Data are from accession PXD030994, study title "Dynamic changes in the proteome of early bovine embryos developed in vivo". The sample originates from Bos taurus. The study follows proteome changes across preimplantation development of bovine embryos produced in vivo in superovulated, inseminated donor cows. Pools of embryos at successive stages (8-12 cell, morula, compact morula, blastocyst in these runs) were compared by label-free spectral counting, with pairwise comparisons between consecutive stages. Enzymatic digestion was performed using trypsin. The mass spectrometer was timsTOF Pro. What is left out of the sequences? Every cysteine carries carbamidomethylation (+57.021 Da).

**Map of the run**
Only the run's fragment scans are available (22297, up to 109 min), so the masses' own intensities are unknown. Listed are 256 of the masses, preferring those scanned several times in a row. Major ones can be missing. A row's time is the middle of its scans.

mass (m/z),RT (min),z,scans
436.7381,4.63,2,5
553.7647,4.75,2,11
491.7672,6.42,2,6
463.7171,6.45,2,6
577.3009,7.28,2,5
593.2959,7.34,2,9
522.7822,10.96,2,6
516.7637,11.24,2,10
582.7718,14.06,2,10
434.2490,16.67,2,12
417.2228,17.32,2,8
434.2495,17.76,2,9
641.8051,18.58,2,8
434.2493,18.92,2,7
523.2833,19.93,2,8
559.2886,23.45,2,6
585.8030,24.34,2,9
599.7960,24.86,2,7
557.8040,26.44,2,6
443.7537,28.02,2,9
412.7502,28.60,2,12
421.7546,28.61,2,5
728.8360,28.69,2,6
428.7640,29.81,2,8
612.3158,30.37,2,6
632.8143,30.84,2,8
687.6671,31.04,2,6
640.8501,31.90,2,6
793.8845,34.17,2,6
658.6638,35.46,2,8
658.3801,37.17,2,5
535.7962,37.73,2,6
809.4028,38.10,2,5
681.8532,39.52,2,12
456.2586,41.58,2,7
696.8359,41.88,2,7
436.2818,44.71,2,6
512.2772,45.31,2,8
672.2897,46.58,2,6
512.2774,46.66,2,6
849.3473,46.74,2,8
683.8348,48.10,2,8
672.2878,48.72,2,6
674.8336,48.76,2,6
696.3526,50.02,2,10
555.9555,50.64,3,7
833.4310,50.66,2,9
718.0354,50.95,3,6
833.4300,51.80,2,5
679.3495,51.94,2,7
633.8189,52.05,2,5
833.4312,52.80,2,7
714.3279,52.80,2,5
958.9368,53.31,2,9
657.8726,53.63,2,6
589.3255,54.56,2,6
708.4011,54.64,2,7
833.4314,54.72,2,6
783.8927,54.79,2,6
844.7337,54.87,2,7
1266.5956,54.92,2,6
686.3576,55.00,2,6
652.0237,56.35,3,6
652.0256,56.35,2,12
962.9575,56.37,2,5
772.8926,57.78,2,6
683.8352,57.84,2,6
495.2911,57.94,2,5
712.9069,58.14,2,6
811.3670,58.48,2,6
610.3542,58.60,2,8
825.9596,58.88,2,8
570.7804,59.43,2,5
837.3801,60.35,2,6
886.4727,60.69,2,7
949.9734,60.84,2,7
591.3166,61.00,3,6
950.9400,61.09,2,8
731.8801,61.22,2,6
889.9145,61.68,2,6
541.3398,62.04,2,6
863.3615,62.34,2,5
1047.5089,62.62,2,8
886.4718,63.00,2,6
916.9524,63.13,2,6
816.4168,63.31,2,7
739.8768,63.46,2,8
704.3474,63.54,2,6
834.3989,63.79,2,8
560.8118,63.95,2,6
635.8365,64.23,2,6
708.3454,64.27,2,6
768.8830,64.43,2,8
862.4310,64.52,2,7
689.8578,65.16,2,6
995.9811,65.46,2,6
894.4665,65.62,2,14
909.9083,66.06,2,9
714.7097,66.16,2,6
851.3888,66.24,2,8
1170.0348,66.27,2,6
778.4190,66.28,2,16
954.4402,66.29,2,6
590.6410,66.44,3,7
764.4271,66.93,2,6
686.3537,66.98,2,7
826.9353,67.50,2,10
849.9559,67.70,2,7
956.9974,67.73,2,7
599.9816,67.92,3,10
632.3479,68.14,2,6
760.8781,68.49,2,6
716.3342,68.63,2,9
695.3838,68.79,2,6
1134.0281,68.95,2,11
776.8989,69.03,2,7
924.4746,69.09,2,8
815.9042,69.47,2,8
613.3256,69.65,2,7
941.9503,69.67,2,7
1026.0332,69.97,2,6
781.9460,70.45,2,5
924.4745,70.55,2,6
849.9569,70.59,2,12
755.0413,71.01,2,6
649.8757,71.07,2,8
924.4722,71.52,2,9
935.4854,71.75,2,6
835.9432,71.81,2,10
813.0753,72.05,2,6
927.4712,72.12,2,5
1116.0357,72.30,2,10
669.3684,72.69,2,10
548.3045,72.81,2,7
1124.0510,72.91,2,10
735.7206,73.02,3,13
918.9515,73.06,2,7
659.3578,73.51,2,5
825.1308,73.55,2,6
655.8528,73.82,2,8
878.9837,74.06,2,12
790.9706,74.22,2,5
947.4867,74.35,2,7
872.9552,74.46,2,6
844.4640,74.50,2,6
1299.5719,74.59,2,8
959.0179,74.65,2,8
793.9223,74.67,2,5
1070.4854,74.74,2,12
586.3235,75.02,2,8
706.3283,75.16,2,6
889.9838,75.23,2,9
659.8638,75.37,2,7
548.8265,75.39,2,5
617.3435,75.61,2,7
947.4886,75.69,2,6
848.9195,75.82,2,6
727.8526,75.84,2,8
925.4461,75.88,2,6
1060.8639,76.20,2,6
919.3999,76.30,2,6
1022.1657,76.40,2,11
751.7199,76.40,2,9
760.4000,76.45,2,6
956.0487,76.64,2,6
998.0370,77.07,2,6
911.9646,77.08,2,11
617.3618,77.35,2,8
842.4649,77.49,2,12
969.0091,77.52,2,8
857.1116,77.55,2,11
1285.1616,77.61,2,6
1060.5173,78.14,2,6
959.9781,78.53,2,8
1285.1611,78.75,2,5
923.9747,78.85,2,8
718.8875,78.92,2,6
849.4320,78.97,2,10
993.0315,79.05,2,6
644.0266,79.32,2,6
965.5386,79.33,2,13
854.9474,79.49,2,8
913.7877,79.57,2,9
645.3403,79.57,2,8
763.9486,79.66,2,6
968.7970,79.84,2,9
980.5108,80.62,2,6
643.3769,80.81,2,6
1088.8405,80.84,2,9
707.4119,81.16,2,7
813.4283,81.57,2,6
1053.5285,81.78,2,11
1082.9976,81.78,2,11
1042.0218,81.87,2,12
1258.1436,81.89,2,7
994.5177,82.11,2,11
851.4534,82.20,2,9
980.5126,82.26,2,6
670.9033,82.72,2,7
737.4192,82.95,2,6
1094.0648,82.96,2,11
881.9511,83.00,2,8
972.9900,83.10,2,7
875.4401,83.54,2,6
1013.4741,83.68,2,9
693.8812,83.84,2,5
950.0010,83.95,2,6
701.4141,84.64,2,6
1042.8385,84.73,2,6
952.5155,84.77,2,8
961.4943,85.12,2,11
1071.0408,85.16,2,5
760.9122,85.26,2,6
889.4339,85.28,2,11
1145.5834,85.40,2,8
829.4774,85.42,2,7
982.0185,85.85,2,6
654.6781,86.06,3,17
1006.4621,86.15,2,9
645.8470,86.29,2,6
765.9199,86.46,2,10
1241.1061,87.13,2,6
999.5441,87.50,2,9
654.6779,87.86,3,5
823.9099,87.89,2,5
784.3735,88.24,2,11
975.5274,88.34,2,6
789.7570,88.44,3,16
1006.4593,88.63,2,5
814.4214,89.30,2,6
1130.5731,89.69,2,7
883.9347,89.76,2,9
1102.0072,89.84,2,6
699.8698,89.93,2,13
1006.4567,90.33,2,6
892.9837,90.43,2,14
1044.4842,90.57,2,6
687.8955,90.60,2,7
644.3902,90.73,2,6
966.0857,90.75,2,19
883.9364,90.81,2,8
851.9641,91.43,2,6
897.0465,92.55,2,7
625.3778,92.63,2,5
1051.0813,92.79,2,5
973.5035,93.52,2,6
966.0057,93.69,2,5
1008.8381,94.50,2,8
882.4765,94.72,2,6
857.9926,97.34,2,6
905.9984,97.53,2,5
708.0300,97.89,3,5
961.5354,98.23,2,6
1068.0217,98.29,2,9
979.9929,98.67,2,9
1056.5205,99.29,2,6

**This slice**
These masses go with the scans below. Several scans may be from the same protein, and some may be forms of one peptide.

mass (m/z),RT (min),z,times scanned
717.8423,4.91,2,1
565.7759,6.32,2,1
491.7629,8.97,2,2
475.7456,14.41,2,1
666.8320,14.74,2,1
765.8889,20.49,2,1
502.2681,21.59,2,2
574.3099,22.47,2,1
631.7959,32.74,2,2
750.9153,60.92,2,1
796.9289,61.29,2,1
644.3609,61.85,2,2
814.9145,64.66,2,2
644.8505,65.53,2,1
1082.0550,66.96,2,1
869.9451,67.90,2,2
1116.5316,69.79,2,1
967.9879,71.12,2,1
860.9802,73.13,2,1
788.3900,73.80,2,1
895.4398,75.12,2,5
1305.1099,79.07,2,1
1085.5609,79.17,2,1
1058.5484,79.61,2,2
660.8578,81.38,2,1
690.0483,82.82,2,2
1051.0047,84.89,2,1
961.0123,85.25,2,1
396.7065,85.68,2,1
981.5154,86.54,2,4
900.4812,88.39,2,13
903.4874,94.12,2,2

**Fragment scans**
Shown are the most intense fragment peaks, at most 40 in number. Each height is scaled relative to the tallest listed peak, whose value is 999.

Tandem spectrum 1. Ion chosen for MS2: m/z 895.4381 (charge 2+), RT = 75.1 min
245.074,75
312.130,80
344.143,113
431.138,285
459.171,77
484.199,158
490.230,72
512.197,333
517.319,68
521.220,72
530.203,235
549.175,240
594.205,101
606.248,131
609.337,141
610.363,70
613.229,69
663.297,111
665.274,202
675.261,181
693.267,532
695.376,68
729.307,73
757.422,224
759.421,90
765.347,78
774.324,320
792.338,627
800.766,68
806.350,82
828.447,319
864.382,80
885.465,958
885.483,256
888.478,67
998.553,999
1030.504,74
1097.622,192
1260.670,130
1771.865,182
Identified fragments: 757.422 y7 | 828.447 y8 | 885.465 y9 | 998.553 y10 | 1097.622 y11 | 1260.670 y12 | 431.138 b4 | 530.203 b5 | 693.267 b6 | 792.338 b7 | 512.197 b5-18 | 675.261 b6-18 | 774.324 b7-18 | 665.274 a6 | 245.074 DE internal | 344.143 DEV internal
Proposed sequence: EGDEVYVLGAFAGLHGR (90%)

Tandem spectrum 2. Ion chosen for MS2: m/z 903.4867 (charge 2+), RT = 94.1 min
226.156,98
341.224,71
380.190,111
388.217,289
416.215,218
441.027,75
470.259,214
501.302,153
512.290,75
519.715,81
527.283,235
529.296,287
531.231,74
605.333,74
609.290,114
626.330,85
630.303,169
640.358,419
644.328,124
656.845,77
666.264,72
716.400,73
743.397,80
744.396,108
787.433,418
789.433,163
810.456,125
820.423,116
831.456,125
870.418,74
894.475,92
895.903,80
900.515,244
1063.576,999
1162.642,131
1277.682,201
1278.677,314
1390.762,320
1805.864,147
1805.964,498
Identified fragments: 470.259 y4 | 527.283 y5 | 640.358 y6 | 787.433 y7 | 900.515 y8 | 1063.576 y9 | 1162.642 y10 | 1277.682 y11 | 1390.762 y12 | 416.215 b5 | 529.296 b6 | 644.328 b7 | 743.397 b8 | 226.156 y2-18 | 388.217 a5 | 501.302 a6 | 894.475 parent-18^2 | 1805.964 parent | 1278.677 y11 M+1
Proposed sequence: STGGILDVYIFLGPEPK (99%)

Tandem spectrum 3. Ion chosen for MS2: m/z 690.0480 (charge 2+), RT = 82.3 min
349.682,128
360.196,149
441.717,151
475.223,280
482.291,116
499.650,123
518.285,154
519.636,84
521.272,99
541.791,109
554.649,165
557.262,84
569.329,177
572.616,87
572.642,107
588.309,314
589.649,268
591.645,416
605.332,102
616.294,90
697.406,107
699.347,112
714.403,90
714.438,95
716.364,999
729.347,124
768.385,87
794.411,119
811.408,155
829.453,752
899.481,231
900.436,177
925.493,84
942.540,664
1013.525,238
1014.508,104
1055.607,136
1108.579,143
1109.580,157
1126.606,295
Identified fragments: no assignments
Proposed sequence: no reliable match
Seems to contain ions of: ILTATVDNANILLQIDNAR (3+, m/z 690.05): 475.223 y4 | 588.309 y5 | 714.403 b7 | 716.364 y6 | 829.453 y7 | 899.481 b9 | 942.540 y8 | 1013.525 b10 | 1126.606 b11

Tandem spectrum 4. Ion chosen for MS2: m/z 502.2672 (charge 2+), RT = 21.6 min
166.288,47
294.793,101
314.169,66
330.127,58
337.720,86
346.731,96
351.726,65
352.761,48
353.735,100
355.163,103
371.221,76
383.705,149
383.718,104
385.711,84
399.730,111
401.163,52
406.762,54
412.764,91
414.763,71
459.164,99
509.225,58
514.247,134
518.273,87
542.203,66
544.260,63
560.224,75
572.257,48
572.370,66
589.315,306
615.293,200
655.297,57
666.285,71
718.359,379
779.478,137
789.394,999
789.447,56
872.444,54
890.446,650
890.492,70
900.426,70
Identified fragments: 518.273 y4 | 589.315 y5 | 718.359 y6 | 789.394 y7 | 890.446 y8 | 615.293 b6 | 371.221 y3-18 | 330.127 EAE internal | 401.163 AEAE internal
Proposed sequence: LTAEAEELK (90%)

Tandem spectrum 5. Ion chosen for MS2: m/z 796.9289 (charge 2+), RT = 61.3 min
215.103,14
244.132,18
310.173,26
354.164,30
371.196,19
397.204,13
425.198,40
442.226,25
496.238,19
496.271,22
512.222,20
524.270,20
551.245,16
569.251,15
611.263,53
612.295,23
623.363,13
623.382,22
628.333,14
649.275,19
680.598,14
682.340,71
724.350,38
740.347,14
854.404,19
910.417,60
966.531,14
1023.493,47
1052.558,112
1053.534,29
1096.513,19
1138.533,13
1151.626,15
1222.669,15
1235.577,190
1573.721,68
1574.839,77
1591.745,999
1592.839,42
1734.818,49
Identified fragments: 310.173 y2 | 623.382 y5 | 1052.558 y9 | 1151.626 y10 | 1222.669 y11 | 371.196 b3 | 442.226 b4 | 628.333 b6 | 354.164 b3-17 | 425.198 b4-17 | 524.270 b5-17 | 854.404 b8-17 | 1053.534 b10-18
Proposed sequence: QLEAVSDQVTVLYK (90%)

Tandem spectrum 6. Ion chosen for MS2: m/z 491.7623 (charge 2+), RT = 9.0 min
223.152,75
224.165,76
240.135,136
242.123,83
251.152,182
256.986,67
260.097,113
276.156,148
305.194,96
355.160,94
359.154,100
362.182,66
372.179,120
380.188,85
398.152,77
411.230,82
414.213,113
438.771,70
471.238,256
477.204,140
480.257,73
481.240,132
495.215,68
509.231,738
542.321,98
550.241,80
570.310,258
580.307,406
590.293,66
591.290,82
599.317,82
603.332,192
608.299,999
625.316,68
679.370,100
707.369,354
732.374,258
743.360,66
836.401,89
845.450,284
Identified fragments: 276.156 y2 | 603.332 y5 | 732.374 y6 | 845.450 y7 | 251.152 b2 | 380.188 b3 | 509.231 b4 | 608.299 b5 | 707.369 b6 | 836.401 b7 | 362.182 b3-18 | 590.293 b5-18 | 223.152 a2 | 481.240 a4 | 580.307 a5 | 679.370 a6 | 471.238 LEEV internal
Proposed sequence: HLEEVVEK (99%)

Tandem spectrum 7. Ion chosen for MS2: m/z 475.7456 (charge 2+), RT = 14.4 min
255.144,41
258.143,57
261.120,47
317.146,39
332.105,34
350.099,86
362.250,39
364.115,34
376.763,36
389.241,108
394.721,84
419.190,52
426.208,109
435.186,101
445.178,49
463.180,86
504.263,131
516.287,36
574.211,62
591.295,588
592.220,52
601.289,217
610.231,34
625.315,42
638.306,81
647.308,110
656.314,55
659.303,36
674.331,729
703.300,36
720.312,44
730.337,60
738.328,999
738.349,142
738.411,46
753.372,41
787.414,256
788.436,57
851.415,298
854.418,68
Identified fragments: 389.241 y3 | 504.263 y4 | 591.295 y5 | 738.328 y6 | 851.415 y7 | 426.208 y7^2 | 258.143 y2-18 | 674.331 y6-64 | 720.312 y6-18 | 787.414 y7-64 | 350.099 M(ox)SD internal | 463.180 LM(ox)SD internal
Proposed sequence: VLM(ox)SDIEK (99%)

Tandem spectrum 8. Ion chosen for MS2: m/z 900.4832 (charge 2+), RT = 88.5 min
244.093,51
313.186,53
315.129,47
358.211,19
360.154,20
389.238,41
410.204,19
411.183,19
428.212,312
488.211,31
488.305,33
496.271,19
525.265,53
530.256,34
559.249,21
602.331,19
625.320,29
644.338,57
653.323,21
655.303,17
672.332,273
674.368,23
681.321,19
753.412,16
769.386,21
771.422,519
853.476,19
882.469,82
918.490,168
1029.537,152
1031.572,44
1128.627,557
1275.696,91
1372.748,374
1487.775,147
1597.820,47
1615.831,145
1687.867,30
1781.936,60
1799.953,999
Identified fragments: 389.238 y3 | 488.305 y4 | 674.368 y6 | 771.422 y7 | 918.490 y8 | 1031.572 y9 | 1128.627 y10 | 1275.696 y11 | 1372.748 y12 | 1487.775 y13 | 1615.831 y14 | 313.186 b3 | 428.212 b4 | 525.265 b5 | 672.332 b6 | 769.386 b7 | 882.469 b8 | 1029.537 b9 | 753.412 y7-18 | 1597.820 y14-18 | 410.204 b4-18 | 411.183 b4-17 | 655.303 b6-17 | 644.338 a6 | 1799.953 parent | 244.093 QD internal | 315.129 AQD internal | 358.211 FPL internal | 360.154 DPF internal | 488.211 QDPF internal | 496.271 PGEVL internal | 602.331 PFPLF internal | 625.320 PGEVLE internal
Proposed sequence: LAQDPFPLFPGEVLEK (99%)

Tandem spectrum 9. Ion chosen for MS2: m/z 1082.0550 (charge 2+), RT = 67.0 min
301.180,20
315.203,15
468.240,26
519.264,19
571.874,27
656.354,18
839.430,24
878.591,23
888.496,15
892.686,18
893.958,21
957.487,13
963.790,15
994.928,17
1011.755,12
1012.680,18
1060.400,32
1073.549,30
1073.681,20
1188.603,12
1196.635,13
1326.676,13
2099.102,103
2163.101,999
Identified fragments: 315.203 y3 | 519.264 y5 | 1188.603 y11 | 839.430 y16^2 | 656.354 b7 | 468.240 b5-18 | 957.487 b10-18 | 1073.549 parent-17^2 | 2163.101 parent
Proposed sequence: TTPSVVAFTADGERLVGM(ox)PAK (90%)

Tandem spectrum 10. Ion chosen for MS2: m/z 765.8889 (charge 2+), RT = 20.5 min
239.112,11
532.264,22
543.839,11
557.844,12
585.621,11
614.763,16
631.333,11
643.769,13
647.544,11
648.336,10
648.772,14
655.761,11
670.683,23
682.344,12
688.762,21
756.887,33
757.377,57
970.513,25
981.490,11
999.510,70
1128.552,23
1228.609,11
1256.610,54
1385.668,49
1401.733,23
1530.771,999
Identified fragments: 1401.733 y12 | 999.510 b9 | 1128.552 b10 | 1256.610 b11 | 682.344 b6-18 | 981.490 b9-18 | 1228.609 a11 | 756.887 parent-18^2 | 757.377 parent-17^2 | 1530.771 parent
Proposed sequence: EATELREAVEQQK (90%)

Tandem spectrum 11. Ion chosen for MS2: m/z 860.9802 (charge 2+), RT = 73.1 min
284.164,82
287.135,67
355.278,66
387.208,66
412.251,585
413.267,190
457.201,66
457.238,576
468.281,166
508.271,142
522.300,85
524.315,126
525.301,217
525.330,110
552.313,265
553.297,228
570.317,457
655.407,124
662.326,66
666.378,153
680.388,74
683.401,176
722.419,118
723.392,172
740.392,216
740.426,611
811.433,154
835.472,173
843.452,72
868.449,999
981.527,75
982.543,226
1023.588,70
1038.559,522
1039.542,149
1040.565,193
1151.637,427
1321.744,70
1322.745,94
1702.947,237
Identified fragments: 412.251 y4 | 740.392 y7 | 811.433 y8 | 868.449 y9 | 981.527 y10 | 1038.559 y11 | 1151.637 y12 | 1321.744 y14 | 287.135 b3 | 457.238 b5 | 570.317 b6 | 683.401 b7 | 740.426 b8 | 552.313 b6-18 | 553.297 b6-17 | 666.378 b7-17 | 722.419 b8-18 | 723.392 b8-17 | 655.407 a7 | 1322.745 y14 M+1
Proposed sequence: NTALGLLGLGAEAQPPAK (99%)

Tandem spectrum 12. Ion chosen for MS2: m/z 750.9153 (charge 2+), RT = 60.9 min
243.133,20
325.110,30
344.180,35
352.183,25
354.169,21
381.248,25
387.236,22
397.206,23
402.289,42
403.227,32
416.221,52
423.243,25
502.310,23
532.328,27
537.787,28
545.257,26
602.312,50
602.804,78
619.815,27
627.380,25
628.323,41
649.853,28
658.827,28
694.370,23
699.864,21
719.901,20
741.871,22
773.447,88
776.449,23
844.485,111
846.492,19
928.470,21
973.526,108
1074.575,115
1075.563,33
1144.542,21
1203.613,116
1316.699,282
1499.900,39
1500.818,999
Identified fragments: 773.447 y6 | 844.485 y7 | 973.526 y8 | 1074.575 y9 | 537.787 y9^2 | 1203.613 y10 | 602.312 y10^2 | 1316.699 y11 | 694.370 y12^2 | 628.323 b11^2 | 627.380 y5-17 | 649.853 y11-18^2 | 619.815 b11-17^2 | 1500.818 parent | 344.180 IET internal
Proposed sequence: LAIETEAELERVK (99%)

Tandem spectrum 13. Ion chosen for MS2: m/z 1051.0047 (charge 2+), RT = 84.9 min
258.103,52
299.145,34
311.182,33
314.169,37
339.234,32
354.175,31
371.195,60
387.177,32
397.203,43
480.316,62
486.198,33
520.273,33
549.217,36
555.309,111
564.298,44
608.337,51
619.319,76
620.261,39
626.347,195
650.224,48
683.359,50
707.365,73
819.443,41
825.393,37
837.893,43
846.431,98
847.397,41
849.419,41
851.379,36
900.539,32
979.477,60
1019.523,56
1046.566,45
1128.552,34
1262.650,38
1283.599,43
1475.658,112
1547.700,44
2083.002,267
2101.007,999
Identified fragments: 619.319 y5 | 819.443 y7 | 979.477 y8 | 1475.658 y12 | 258.103 b2 | 371.195 b3 | 555.309 b5 | 626.347 b6 | 683.359 b7 | 846.431 b8 | 608.337 b6-18 | 2101.007 parent | 314.169 ELA internal
Proposed sequence: QELALAGYEFCISTLEEK (90%)

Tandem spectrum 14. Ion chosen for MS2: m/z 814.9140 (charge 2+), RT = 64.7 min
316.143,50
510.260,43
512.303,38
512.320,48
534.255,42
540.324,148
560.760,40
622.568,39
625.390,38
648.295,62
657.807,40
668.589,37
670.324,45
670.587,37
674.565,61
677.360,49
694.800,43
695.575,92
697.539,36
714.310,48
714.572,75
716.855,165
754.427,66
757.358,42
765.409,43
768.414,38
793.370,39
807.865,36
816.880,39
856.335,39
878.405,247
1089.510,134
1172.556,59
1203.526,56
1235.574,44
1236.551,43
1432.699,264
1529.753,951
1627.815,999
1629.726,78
Identified fragments: 534.255 y5 | 648.295 y6 | 1089.510 y10 | 1432.699 y13 | 716.855 y13^2 | 1529.753 y14 | 540.324 b5 | 768.414 b7 | 512.320 a5
Proposed sequence: VPPFVDLNVNTNDGK (90%)

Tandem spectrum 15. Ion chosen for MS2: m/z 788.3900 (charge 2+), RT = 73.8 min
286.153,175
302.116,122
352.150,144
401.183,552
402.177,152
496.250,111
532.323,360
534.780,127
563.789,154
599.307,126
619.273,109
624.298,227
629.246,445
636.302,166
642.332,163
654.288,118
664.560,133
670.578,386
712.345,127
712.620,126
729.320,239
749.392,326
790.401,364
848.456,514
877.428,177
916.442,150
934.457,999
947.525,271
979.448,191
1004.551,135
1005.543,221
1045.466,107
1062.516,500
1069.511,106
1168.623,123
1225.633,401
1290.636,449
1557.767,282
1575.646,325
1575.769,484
Identified fragments: 532.323 y4 | 790.401 y6 | 877.428 y7 | 934.457 y8 | 1062.516 y9 | 1290.636 y11 | 286.153 b2 | 401.183 b3 | 642.332 b5 | 916.442 y8-18 | 496.250 b4-18 | 1575.769 parent
Proposed sequence: VWDLQGSEEPLFR (99%)

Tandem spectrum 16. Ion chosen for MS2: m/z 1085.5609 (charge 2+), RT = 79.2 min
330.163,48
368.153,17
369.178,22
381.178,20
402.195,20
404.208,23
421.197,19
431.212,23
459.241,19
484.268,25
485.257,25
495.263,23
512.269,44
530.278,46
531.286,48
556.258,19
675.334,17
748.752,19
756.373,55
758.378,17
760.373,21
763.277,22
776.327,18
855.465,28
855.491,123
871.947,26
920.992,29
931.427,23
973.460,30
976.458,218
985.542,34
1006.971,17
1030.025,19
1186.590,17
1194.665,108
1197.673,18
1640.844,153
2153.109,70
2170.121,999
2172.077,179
Identified fragments: 404.208 y3 | 855.491 y8 | 1194.665 y11 | 1640.844 y15 | 330.163 b3 | 530.278 b5 | 756.373 b7 | 976.458 b9 | 1186.590 b11 | 512.269 b5-18 | 2170.121 parent
Proposed sequence: LSEVTPEGYPLEPLGALEQK (90%)

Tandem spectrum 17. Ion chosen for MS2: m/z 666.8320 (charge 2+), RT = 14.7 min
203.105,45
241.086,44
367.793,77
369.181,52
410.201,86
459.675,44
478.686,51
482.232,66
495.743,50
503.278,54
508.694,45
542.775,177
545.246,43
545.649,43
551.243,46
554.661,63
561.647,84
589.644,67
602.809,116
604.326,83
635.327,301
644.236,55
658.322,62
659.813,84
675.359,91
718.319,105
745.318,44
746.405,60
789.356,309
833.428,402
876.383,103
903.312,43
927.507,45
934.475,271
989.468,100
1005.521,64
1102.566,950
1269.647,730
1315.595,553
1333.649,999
Identified fragments: 503.278 y4 | 604.326 y5 | 675.359 y6 | 746.405 y7 | 833.428 y8 | 934.475 y9 | 1005.521 y10 | 1102.566 y11 | 542.775 y11-18^2 | 203.105 a2 | 658.322 parent-17^2
Proposed sequence: ETPATSAATVEQK (99%)

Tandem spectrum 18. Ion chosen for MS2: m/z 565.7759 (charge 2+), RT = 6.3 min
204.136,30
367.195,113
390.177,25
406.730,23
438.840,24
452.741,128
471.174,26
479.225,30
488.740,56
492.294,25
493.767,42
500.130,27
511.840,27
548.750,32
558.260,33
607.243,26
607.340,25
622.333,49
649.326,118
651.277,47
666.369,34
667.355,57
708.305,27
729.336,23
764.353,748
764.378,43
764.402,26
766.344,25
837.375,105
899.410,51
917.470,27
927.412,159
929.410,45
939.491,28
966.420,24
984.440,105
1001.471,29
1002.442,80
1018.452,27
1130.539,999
Identified fragments: 204.136 y2 | 367.195 y3 | 649.326 b5 | 764.353 b6 | 927.412 b7 | 984.440 b8 | 837.375 y7-17 | 966.420 b8-18 | 1130.539 parent
Proposed sequence: LYRSEDYGK (99%)

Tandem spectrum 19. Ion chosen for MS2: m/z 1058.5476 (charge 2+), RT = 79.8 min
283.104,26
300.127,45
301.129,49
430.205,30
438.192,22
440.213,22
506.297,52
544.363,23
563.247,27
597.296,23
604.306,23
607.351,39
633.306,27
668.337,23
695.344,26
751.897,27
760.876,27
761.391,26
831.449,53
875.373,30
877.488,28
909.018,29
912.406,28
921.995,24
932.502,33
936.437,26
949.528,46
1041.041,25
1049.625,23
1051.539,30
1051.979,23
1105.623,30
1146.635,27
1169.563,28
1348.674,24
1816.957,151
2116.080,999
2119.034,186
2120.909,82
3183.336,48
Identified fragments: 506.297 y4 | 607.351 y5 | 949.528 y9 | 1105.623 y11 | 1816.957 y18 | 300.127 b3 | 597.296 b6 | 668.337 b7 | 831.449 y8-17 | 932.502 y9-17 | 751.897 y15-17^2 | 283.104 b3-17 | 2116.080 parent
Proposed sequence: NGQPVTADDLGVTGALTVLM(ox)K (90%)

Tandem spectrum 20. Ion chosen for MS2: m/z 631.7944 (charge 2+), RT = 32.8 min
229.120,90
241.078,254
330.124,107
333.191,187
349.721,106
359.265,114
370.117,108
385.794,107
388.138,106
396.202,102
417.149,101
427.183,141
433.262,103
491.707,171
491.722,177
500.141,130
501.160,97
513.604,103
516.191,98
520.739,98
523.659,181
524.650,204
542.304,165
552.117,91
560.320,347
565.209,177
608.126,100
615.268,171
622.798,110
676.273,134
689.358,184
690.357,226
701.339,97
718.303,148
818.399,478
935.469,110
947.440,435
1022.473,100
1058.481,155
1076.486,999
Identified fragments: 333.191 y2 | 560.320 y4 | 689.358 y5 | 818.399 y6 | 947.440 y7 | 1076.486 y8 | 542.304 y4-18 | 1058.481 y8-18 | 427.183 b4-18 | 622.798 parent-18^2 | 516.191 EEEQ internal
Proposed sequence: SVEEEEQVWK (99%)

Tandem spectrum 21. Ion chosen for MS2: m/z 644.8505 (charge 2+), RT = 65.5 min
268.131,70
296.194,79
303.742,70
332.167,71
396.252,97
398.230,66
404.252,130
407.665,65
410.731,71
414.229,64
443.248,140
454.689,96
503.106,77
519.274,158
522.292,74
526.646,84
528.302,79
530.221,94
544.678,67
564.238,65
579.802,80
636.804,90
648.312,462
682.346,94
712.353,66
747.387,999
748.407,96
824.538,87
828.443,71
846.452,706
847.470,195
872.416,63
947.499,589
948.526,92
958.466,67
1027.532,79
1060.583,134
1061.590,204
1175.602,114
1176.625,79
Identified fragments: 404.252 y4 | 519.274 y5 | 648.312 y6 | 747.387 y7 | 846.452 y8 | 947.499 y9 | 1060.583 y10 | 1175.602 y11 | 443.248 b4 | 828.443 y8-18
Proposed sequence: LDLTVVEN(deam)GSLK (99%)

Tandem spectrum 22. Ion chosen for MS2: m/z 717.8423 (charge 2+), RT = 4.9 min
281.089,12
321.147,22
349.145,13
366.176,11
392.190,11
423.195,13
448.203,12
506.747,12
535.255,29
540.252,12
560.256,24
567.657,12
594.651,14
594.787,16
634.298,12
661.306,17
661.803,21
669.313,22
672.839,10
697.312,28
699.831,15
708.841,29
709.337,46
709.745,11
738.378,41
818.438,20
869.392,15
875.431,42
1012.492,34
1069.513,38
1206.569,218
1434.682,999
Identified fragments: 738.378 y6 | 875.431 y7 | 1012.492 y8 | 506.747 y8^2 | 1069.513 y9 | 535.255 y9^2 | 1206.569 y10 | 661.306 y11^2 | 366.176 b3 | 423.195 b4 | 560.256 b5 | 697.312 b6 | 392.190 y3-17 | 594.787 y10-18^2 | 540.252 b10-18^2 | 669.313 a6 | 708.841 parent-18^2 | 709.337 parent-17^2 | 1434.682 parent | 661.803 y11^2 M+1
Proposed sequence: IDHGHHESIAYR (99%)

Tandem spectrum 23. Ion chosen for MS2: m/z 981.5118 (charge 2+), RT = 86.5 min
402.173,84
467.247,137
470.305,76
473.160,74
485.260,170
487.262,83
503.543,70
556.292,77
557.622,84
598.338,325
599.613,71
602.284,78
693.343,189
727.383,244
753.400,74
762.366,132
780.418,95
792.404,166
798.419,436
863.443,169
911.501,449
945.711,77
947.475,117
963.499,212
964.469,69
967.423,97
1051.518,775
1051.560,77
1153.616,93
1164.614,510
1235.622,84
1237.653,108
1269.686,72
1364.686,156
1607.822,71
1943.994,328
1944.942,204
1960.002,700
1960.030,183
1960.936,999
Identified fragments: 693.343 y7 | 792.404 y8 | 863.443 y9 | 1051.518 y11 | 1164.614 y12 | 1235.622 y13 | 1364.686 y14 | 485.260 b4 | 598.338 b5 | 727.383 b6 | 798.419 b7 | 911.501 b8 | 1269.686 b12 | 947.475 y10-17 | 467.247 b4-18 | 780.418 b7-18
Proposed sequence: ELLELEALSTAVESTGTAK (90%)

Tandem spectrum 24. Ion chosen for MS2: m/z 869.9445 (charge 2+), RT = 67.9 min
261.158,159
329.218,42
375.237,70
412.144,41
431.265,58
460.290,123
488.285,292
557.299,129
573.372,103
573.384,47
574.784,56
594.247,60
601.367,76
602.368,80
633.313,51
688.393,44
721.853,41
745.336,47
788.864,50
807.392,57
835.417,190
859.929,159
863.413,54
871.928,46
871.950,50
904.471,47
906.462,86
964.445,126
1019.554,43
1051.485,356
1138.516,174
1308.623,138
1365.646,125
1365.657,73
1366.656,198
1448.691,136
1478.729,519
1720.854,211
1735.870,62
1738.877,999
Identified fragments: 375.237 y3 | 633.313 y5 | 835.417 y7 | 964.445 y8 | 1051.485 y9 | 1138.516 y10 | 1308.623 y12 | 1365.646 y13 | 1478.729 y14 | 261.158 b2 | 431.265 b4 | 488.285 b5 | 601.367 b6 | 688.393 b7 | 904.471 b9 | 460.290 a5 | 573.372 a6 | 1738.877 parent | 1366.656 y13 M+1
Proposed sequence: LFIGGLSSETTEESLR (75%)

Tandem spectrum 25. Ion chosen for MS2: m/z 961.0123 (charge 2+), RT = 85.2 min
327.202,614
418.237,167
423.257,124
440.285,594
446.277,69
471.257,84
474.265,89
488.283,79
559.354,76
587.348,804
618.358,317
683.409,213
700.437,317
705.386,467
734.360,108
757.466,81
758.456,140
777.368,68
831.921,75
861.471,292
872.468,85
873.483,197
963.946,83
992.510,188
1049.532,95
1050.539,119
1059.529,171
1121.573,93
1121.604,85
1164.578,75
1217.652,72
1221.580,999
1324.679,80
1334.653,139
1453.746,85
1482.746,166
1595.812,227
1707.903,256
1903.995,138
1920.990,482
Identified fragments: 418.237 y4 | 618.358 y6 | 705.386 y7 | 861.471 y9 | 992.510 y10 | 1049.532 y11 | 1164.578 y12 | 1221.580 y13 | 1334.653 y14 | 1707.903 y17 | 327.202 b3 | 440.285 b4 | 587.348 b5 | 700.437 b6 | 757.466 b7 | 423.257 b4-17 | 683.409 b6-17 | 559.354 a5 | 1050.539 y11 M+1
Proposed sequence: NVILFLGDGMGVSTVTAAR (99%)

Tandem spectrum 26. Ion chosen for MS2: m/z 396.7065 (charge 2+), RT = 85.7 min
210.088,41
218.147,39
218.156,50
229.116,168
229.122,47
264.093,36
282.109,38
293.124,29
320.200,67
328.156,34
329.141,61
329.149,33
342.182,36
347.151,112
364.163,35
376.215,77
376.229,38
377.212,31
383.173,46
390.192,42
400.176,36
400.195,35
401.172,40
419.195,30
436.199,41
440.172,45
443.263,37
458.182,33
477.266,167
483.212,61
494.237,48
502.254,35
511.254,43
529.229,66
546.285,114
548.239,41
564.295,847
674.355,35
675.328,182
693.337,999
Identified fragments: 218.147 y2 | 376.215 y4 | 477.266 y5 | 564.295 y6 | 693.337 y7 | 229.116 b2 | 546.285 y6-18 | 675.328 y7-18 | 347.151 STGT internal
Proposed sequence: VESTGTAK (99%)

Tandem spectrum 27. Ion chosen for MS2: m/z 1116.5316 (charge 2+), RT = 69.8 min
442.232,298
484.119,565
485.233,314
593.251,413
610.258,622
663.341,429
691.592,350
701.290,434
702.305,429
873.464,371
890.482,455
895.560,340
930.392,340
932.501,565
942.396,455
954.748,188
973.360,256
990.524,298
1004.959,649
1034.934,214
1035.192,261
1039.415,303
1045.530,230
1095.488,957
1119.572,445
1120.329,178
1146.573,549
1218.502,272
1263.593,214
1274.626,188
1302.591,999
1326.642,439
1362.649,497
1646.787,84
Identified fragments: 663.341 y5 | 873.464 y7 | 1045.530 y9 | 1146.573 y10 | 1274.626 y11 | 1646.787 y15 | 485.233 b5 | 1302.591 b13
Proposed sequence: GVAQETDGLSQTDGPLPYLDR (90%)

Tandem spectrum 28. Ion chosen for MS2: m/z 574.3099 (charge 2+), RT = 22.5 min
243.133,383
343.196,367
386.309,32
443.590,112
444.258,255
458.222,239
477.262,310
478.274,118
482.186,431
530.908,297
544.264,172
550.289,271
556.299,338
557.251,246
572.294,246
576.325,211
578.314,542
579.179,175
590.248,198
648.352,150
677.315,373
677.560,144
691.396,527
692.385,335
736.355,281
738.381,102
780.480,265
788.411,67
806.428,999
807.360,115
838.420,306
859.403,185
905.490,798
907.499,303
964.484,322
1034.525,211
Identified fragments: 477.262 y4 | 578.314 y5 | 691.396 y6 | 806.428 y7 | 905.490 y8 | 1034.525 y9 | 243.133 b2 | 788.411 y7-18
Proposed sequence: LEVDITDSKK (99%)

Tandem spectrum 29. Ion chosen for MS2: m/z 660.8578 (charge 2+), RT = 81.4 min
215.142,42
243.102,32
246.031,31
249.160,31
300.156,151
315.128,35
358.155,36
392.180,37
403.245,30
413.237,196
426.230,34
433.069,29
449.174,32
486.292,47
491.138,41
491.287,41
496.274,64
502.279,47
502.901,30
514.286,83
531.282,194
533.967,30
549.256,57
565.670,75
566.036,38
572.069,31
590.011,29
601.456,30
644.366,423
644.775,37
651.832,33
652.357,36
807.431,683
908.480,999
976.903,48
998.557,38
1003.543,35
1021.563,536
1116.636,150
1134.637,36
Identified fragments: 531.282 y4 | 644.366 y5 | 807.431 y6 | 908.480 y7 | 1021.563 y8 | 1134.637 y9 | 300.156 b3 | 413.237 b4 | 514.286 b5 | 1003.543 y8-18 | 502.279 y8-18^2 | 1116.636 y9-18 | 496.274 b5-18 | 486.292 a5 | 652.357 parent-17^2 | 491.287 LLTY internal
Proposed sequence: DALLTYLEQVR (99%)

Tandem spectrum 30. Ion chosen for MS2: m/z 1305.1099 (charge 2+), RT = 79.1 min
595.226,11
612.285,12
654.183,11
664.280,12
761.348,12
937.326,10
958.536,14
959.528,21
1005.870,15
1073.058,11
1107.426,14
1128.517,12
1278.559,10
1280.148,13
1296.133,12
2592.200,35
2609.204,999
Identified fragments: 958.536 y8 | 937.326 b8 | 1107.426 b10 | 1296.133 parent-18^2 | 2609.204 parent
Proposed sequence: LNEDM(ox)ACSVAGITSDANVLTNELR (60%)

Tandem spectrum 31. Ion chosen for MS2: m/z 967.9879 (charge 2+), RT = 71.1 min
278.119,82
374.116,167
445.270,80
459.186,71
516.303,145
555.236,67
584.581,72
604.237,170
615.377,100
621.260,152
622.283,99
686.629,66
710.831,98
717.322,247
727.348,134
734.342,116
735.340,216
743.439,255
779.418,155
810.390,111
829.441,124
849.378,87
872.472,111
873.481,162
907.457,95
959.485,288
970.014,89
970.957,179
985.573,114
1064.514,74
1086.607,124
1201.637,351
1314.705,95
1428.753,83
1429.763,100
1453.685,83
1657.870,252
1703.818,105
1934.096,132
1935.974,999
Identified fragments: 445.270 y4 | 615.377 y6 | 743.439 y7 | 872.472 y8 | 985.573 y9 | 1086.607 y10 | 1201.637 y11 | 1314.705 y12 | 1428.753 y13 | 1657.870 y15 | 829.441 y15^2 | 278.119 b2 | 621.260 b5 | 734.342 b6 | 849.378 b7 | 604.237 b5-17 | 717.322 b6-17 | 959.485 parent-17^2 | 1429.763 y13 M+1
Proposed sequence: NYTQNIDTLEQVAGIQK (99%)

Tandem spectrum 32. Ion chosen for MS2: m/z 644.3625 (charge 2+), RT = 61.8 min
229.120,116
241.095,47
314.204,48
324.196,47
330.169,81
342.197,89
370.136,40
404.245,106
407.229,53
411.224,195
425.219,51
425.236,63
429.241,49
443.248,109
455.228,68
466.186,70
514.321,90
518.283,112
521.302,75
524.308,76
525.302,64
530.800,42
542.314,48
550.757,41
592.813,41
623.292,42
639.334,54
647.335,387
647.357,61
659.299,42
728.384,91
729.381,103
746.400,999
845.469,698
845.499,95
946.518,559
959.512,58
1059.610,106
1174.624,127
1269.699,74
Compared with scan 21, this peptide measures about 0.98 Da lighter. Shared peaks include scan 21's b4 and y4. Shifted by that mass: scan 21's y6 to 647.335, y7 to 746.400, y8 to 845.469, y9 to 946.518, y10 to 1059.610.
Identified fragments: 404.245 y4 | 647.335 y6 | 746.400 y7 | 845.469 y8 | 946.518 y9 | 1059.610 y10 | 1174.624 y11 | 229.120 b2 | 342.197 b3 | 443.248 b4 | 542.314 b5 | 728.384 y7-18 | 729.381 y7-17 | 521.302 y10-18^2 | 324.196 b3-18 | 425.236 b4-18 | 524.308 b5-18 | 314.204 a3 | 514.321 a5
Proposed sequence: LDLTVVENGSLK (99%)

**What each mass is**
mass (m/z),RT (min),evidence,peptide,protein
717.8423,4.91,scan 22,IDHGHHESIAYR,alkaline phosphatase (E1BJE3)
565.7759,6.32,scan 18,LYRSEDYGK,SORT1
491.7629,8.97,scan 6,HLEEVVEK,RRBP1
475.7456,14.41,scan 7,VLM(ox)SDIEK,ME1
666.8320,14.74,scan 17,ETPATSAATVEQK,FAM234B
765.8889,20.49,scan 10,EATELREAVEQQK,RRBP1
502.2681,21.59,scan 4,LTAEAEELK,-
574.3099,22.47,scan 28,LEVDITDSKK,USO1
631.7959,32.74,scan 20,SVEEEEQVWK,RRBP1
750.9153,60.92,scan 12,LAIETEAELERVK,MVP
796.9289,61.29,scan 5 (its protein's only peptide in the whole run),QLEAVSDQVTVLYK,COQ6 (rests on one peptide)
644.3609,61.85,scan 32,LDLTVVENGSLK,VRK1
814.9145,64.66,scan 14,VPPFVDLNVNTNDGK,DDX18
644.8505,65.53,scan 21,LDLTVVEN(deam)GSLK,VRK1
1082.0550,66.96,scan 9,TTPSVVAFTADGERLVGM(ox)PAK,HSPA9
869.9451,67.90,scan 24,LFIGGLSSETTEESLR (uncertain),-
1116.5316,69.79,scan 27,GVAQETDGLSQTDGPLPYLDR,ATP11C
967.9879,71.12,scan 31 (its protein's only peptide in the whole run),NYTQNIDTLEQVAGIQK,SIRT1 (rests on one peptide)
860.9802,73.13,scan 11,NTALGLLGLGAEAQPPAK,MVP
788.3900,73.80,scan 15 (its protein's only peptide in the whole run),VWDLQGSEEPLFR,WDR74 (rests on one peptide)
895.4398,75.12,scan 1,EGDEVYVLGAFAGLHGR,VNN2
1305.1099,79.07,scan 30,LNEDM(ox)ACSVAGITSDANVLTNELR (uncertain),"PSMA4, if the peptide is right"
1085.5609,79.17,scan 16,LSEVTPEGYPLEPLGALEQK,FAM234B
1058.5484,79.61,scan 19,NGQPVTADDLGVTGALTVLM(ox)K,MTHFD1L
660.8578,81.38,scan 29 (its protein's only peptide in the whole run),DALLTYLEQVR,CPXM1 (rests on one peptide)
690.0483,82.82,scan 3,unknown,-
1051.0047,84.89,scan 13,QELALAGYEFCISTLEEK,TTC19
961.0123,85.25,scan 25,NVILFLGDGMGVSTVTAAR,alkaline phosphatase (E1BJE3)
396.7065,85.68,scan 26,VESTGTAK,MVP
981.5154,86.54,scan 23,ELLELEALSTAVESTGTAK,MVP
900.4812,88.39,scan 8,LAQDPFPLFPGEVLEK,MVP
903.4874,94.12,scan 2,STGGILDVYIFLGPEPK,GAA

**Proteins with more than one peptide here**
- Scans 6, 10 and 20: 3 peptides of Ribosome binding protein 1 (RRBP1, F1MDC1). These scans cover residues 1151-1163, 1297-1306 and 1325-1332 of its 1551 residues.
- Scans 8, 11, 12, 23 and 26: 5 peptides of Major vault protein (MVP, Q3SYU9). These scans cover residues 92-107, 705-723, 751-763 and 843-860 of its 890 residues.
- Scans 16 and 17: 2 peptides of Family with sequence similarity 234 member B (FAM234B, F1N5E1). These scans cover residues 75-94 and 480-492 of its 701 residues.
- Scans 22 and 25: 2 peptides of alkaline phosphatase (LOC516378, E1BJE3). These scans cover residues 54-72 and 334-345 of its 530 residues.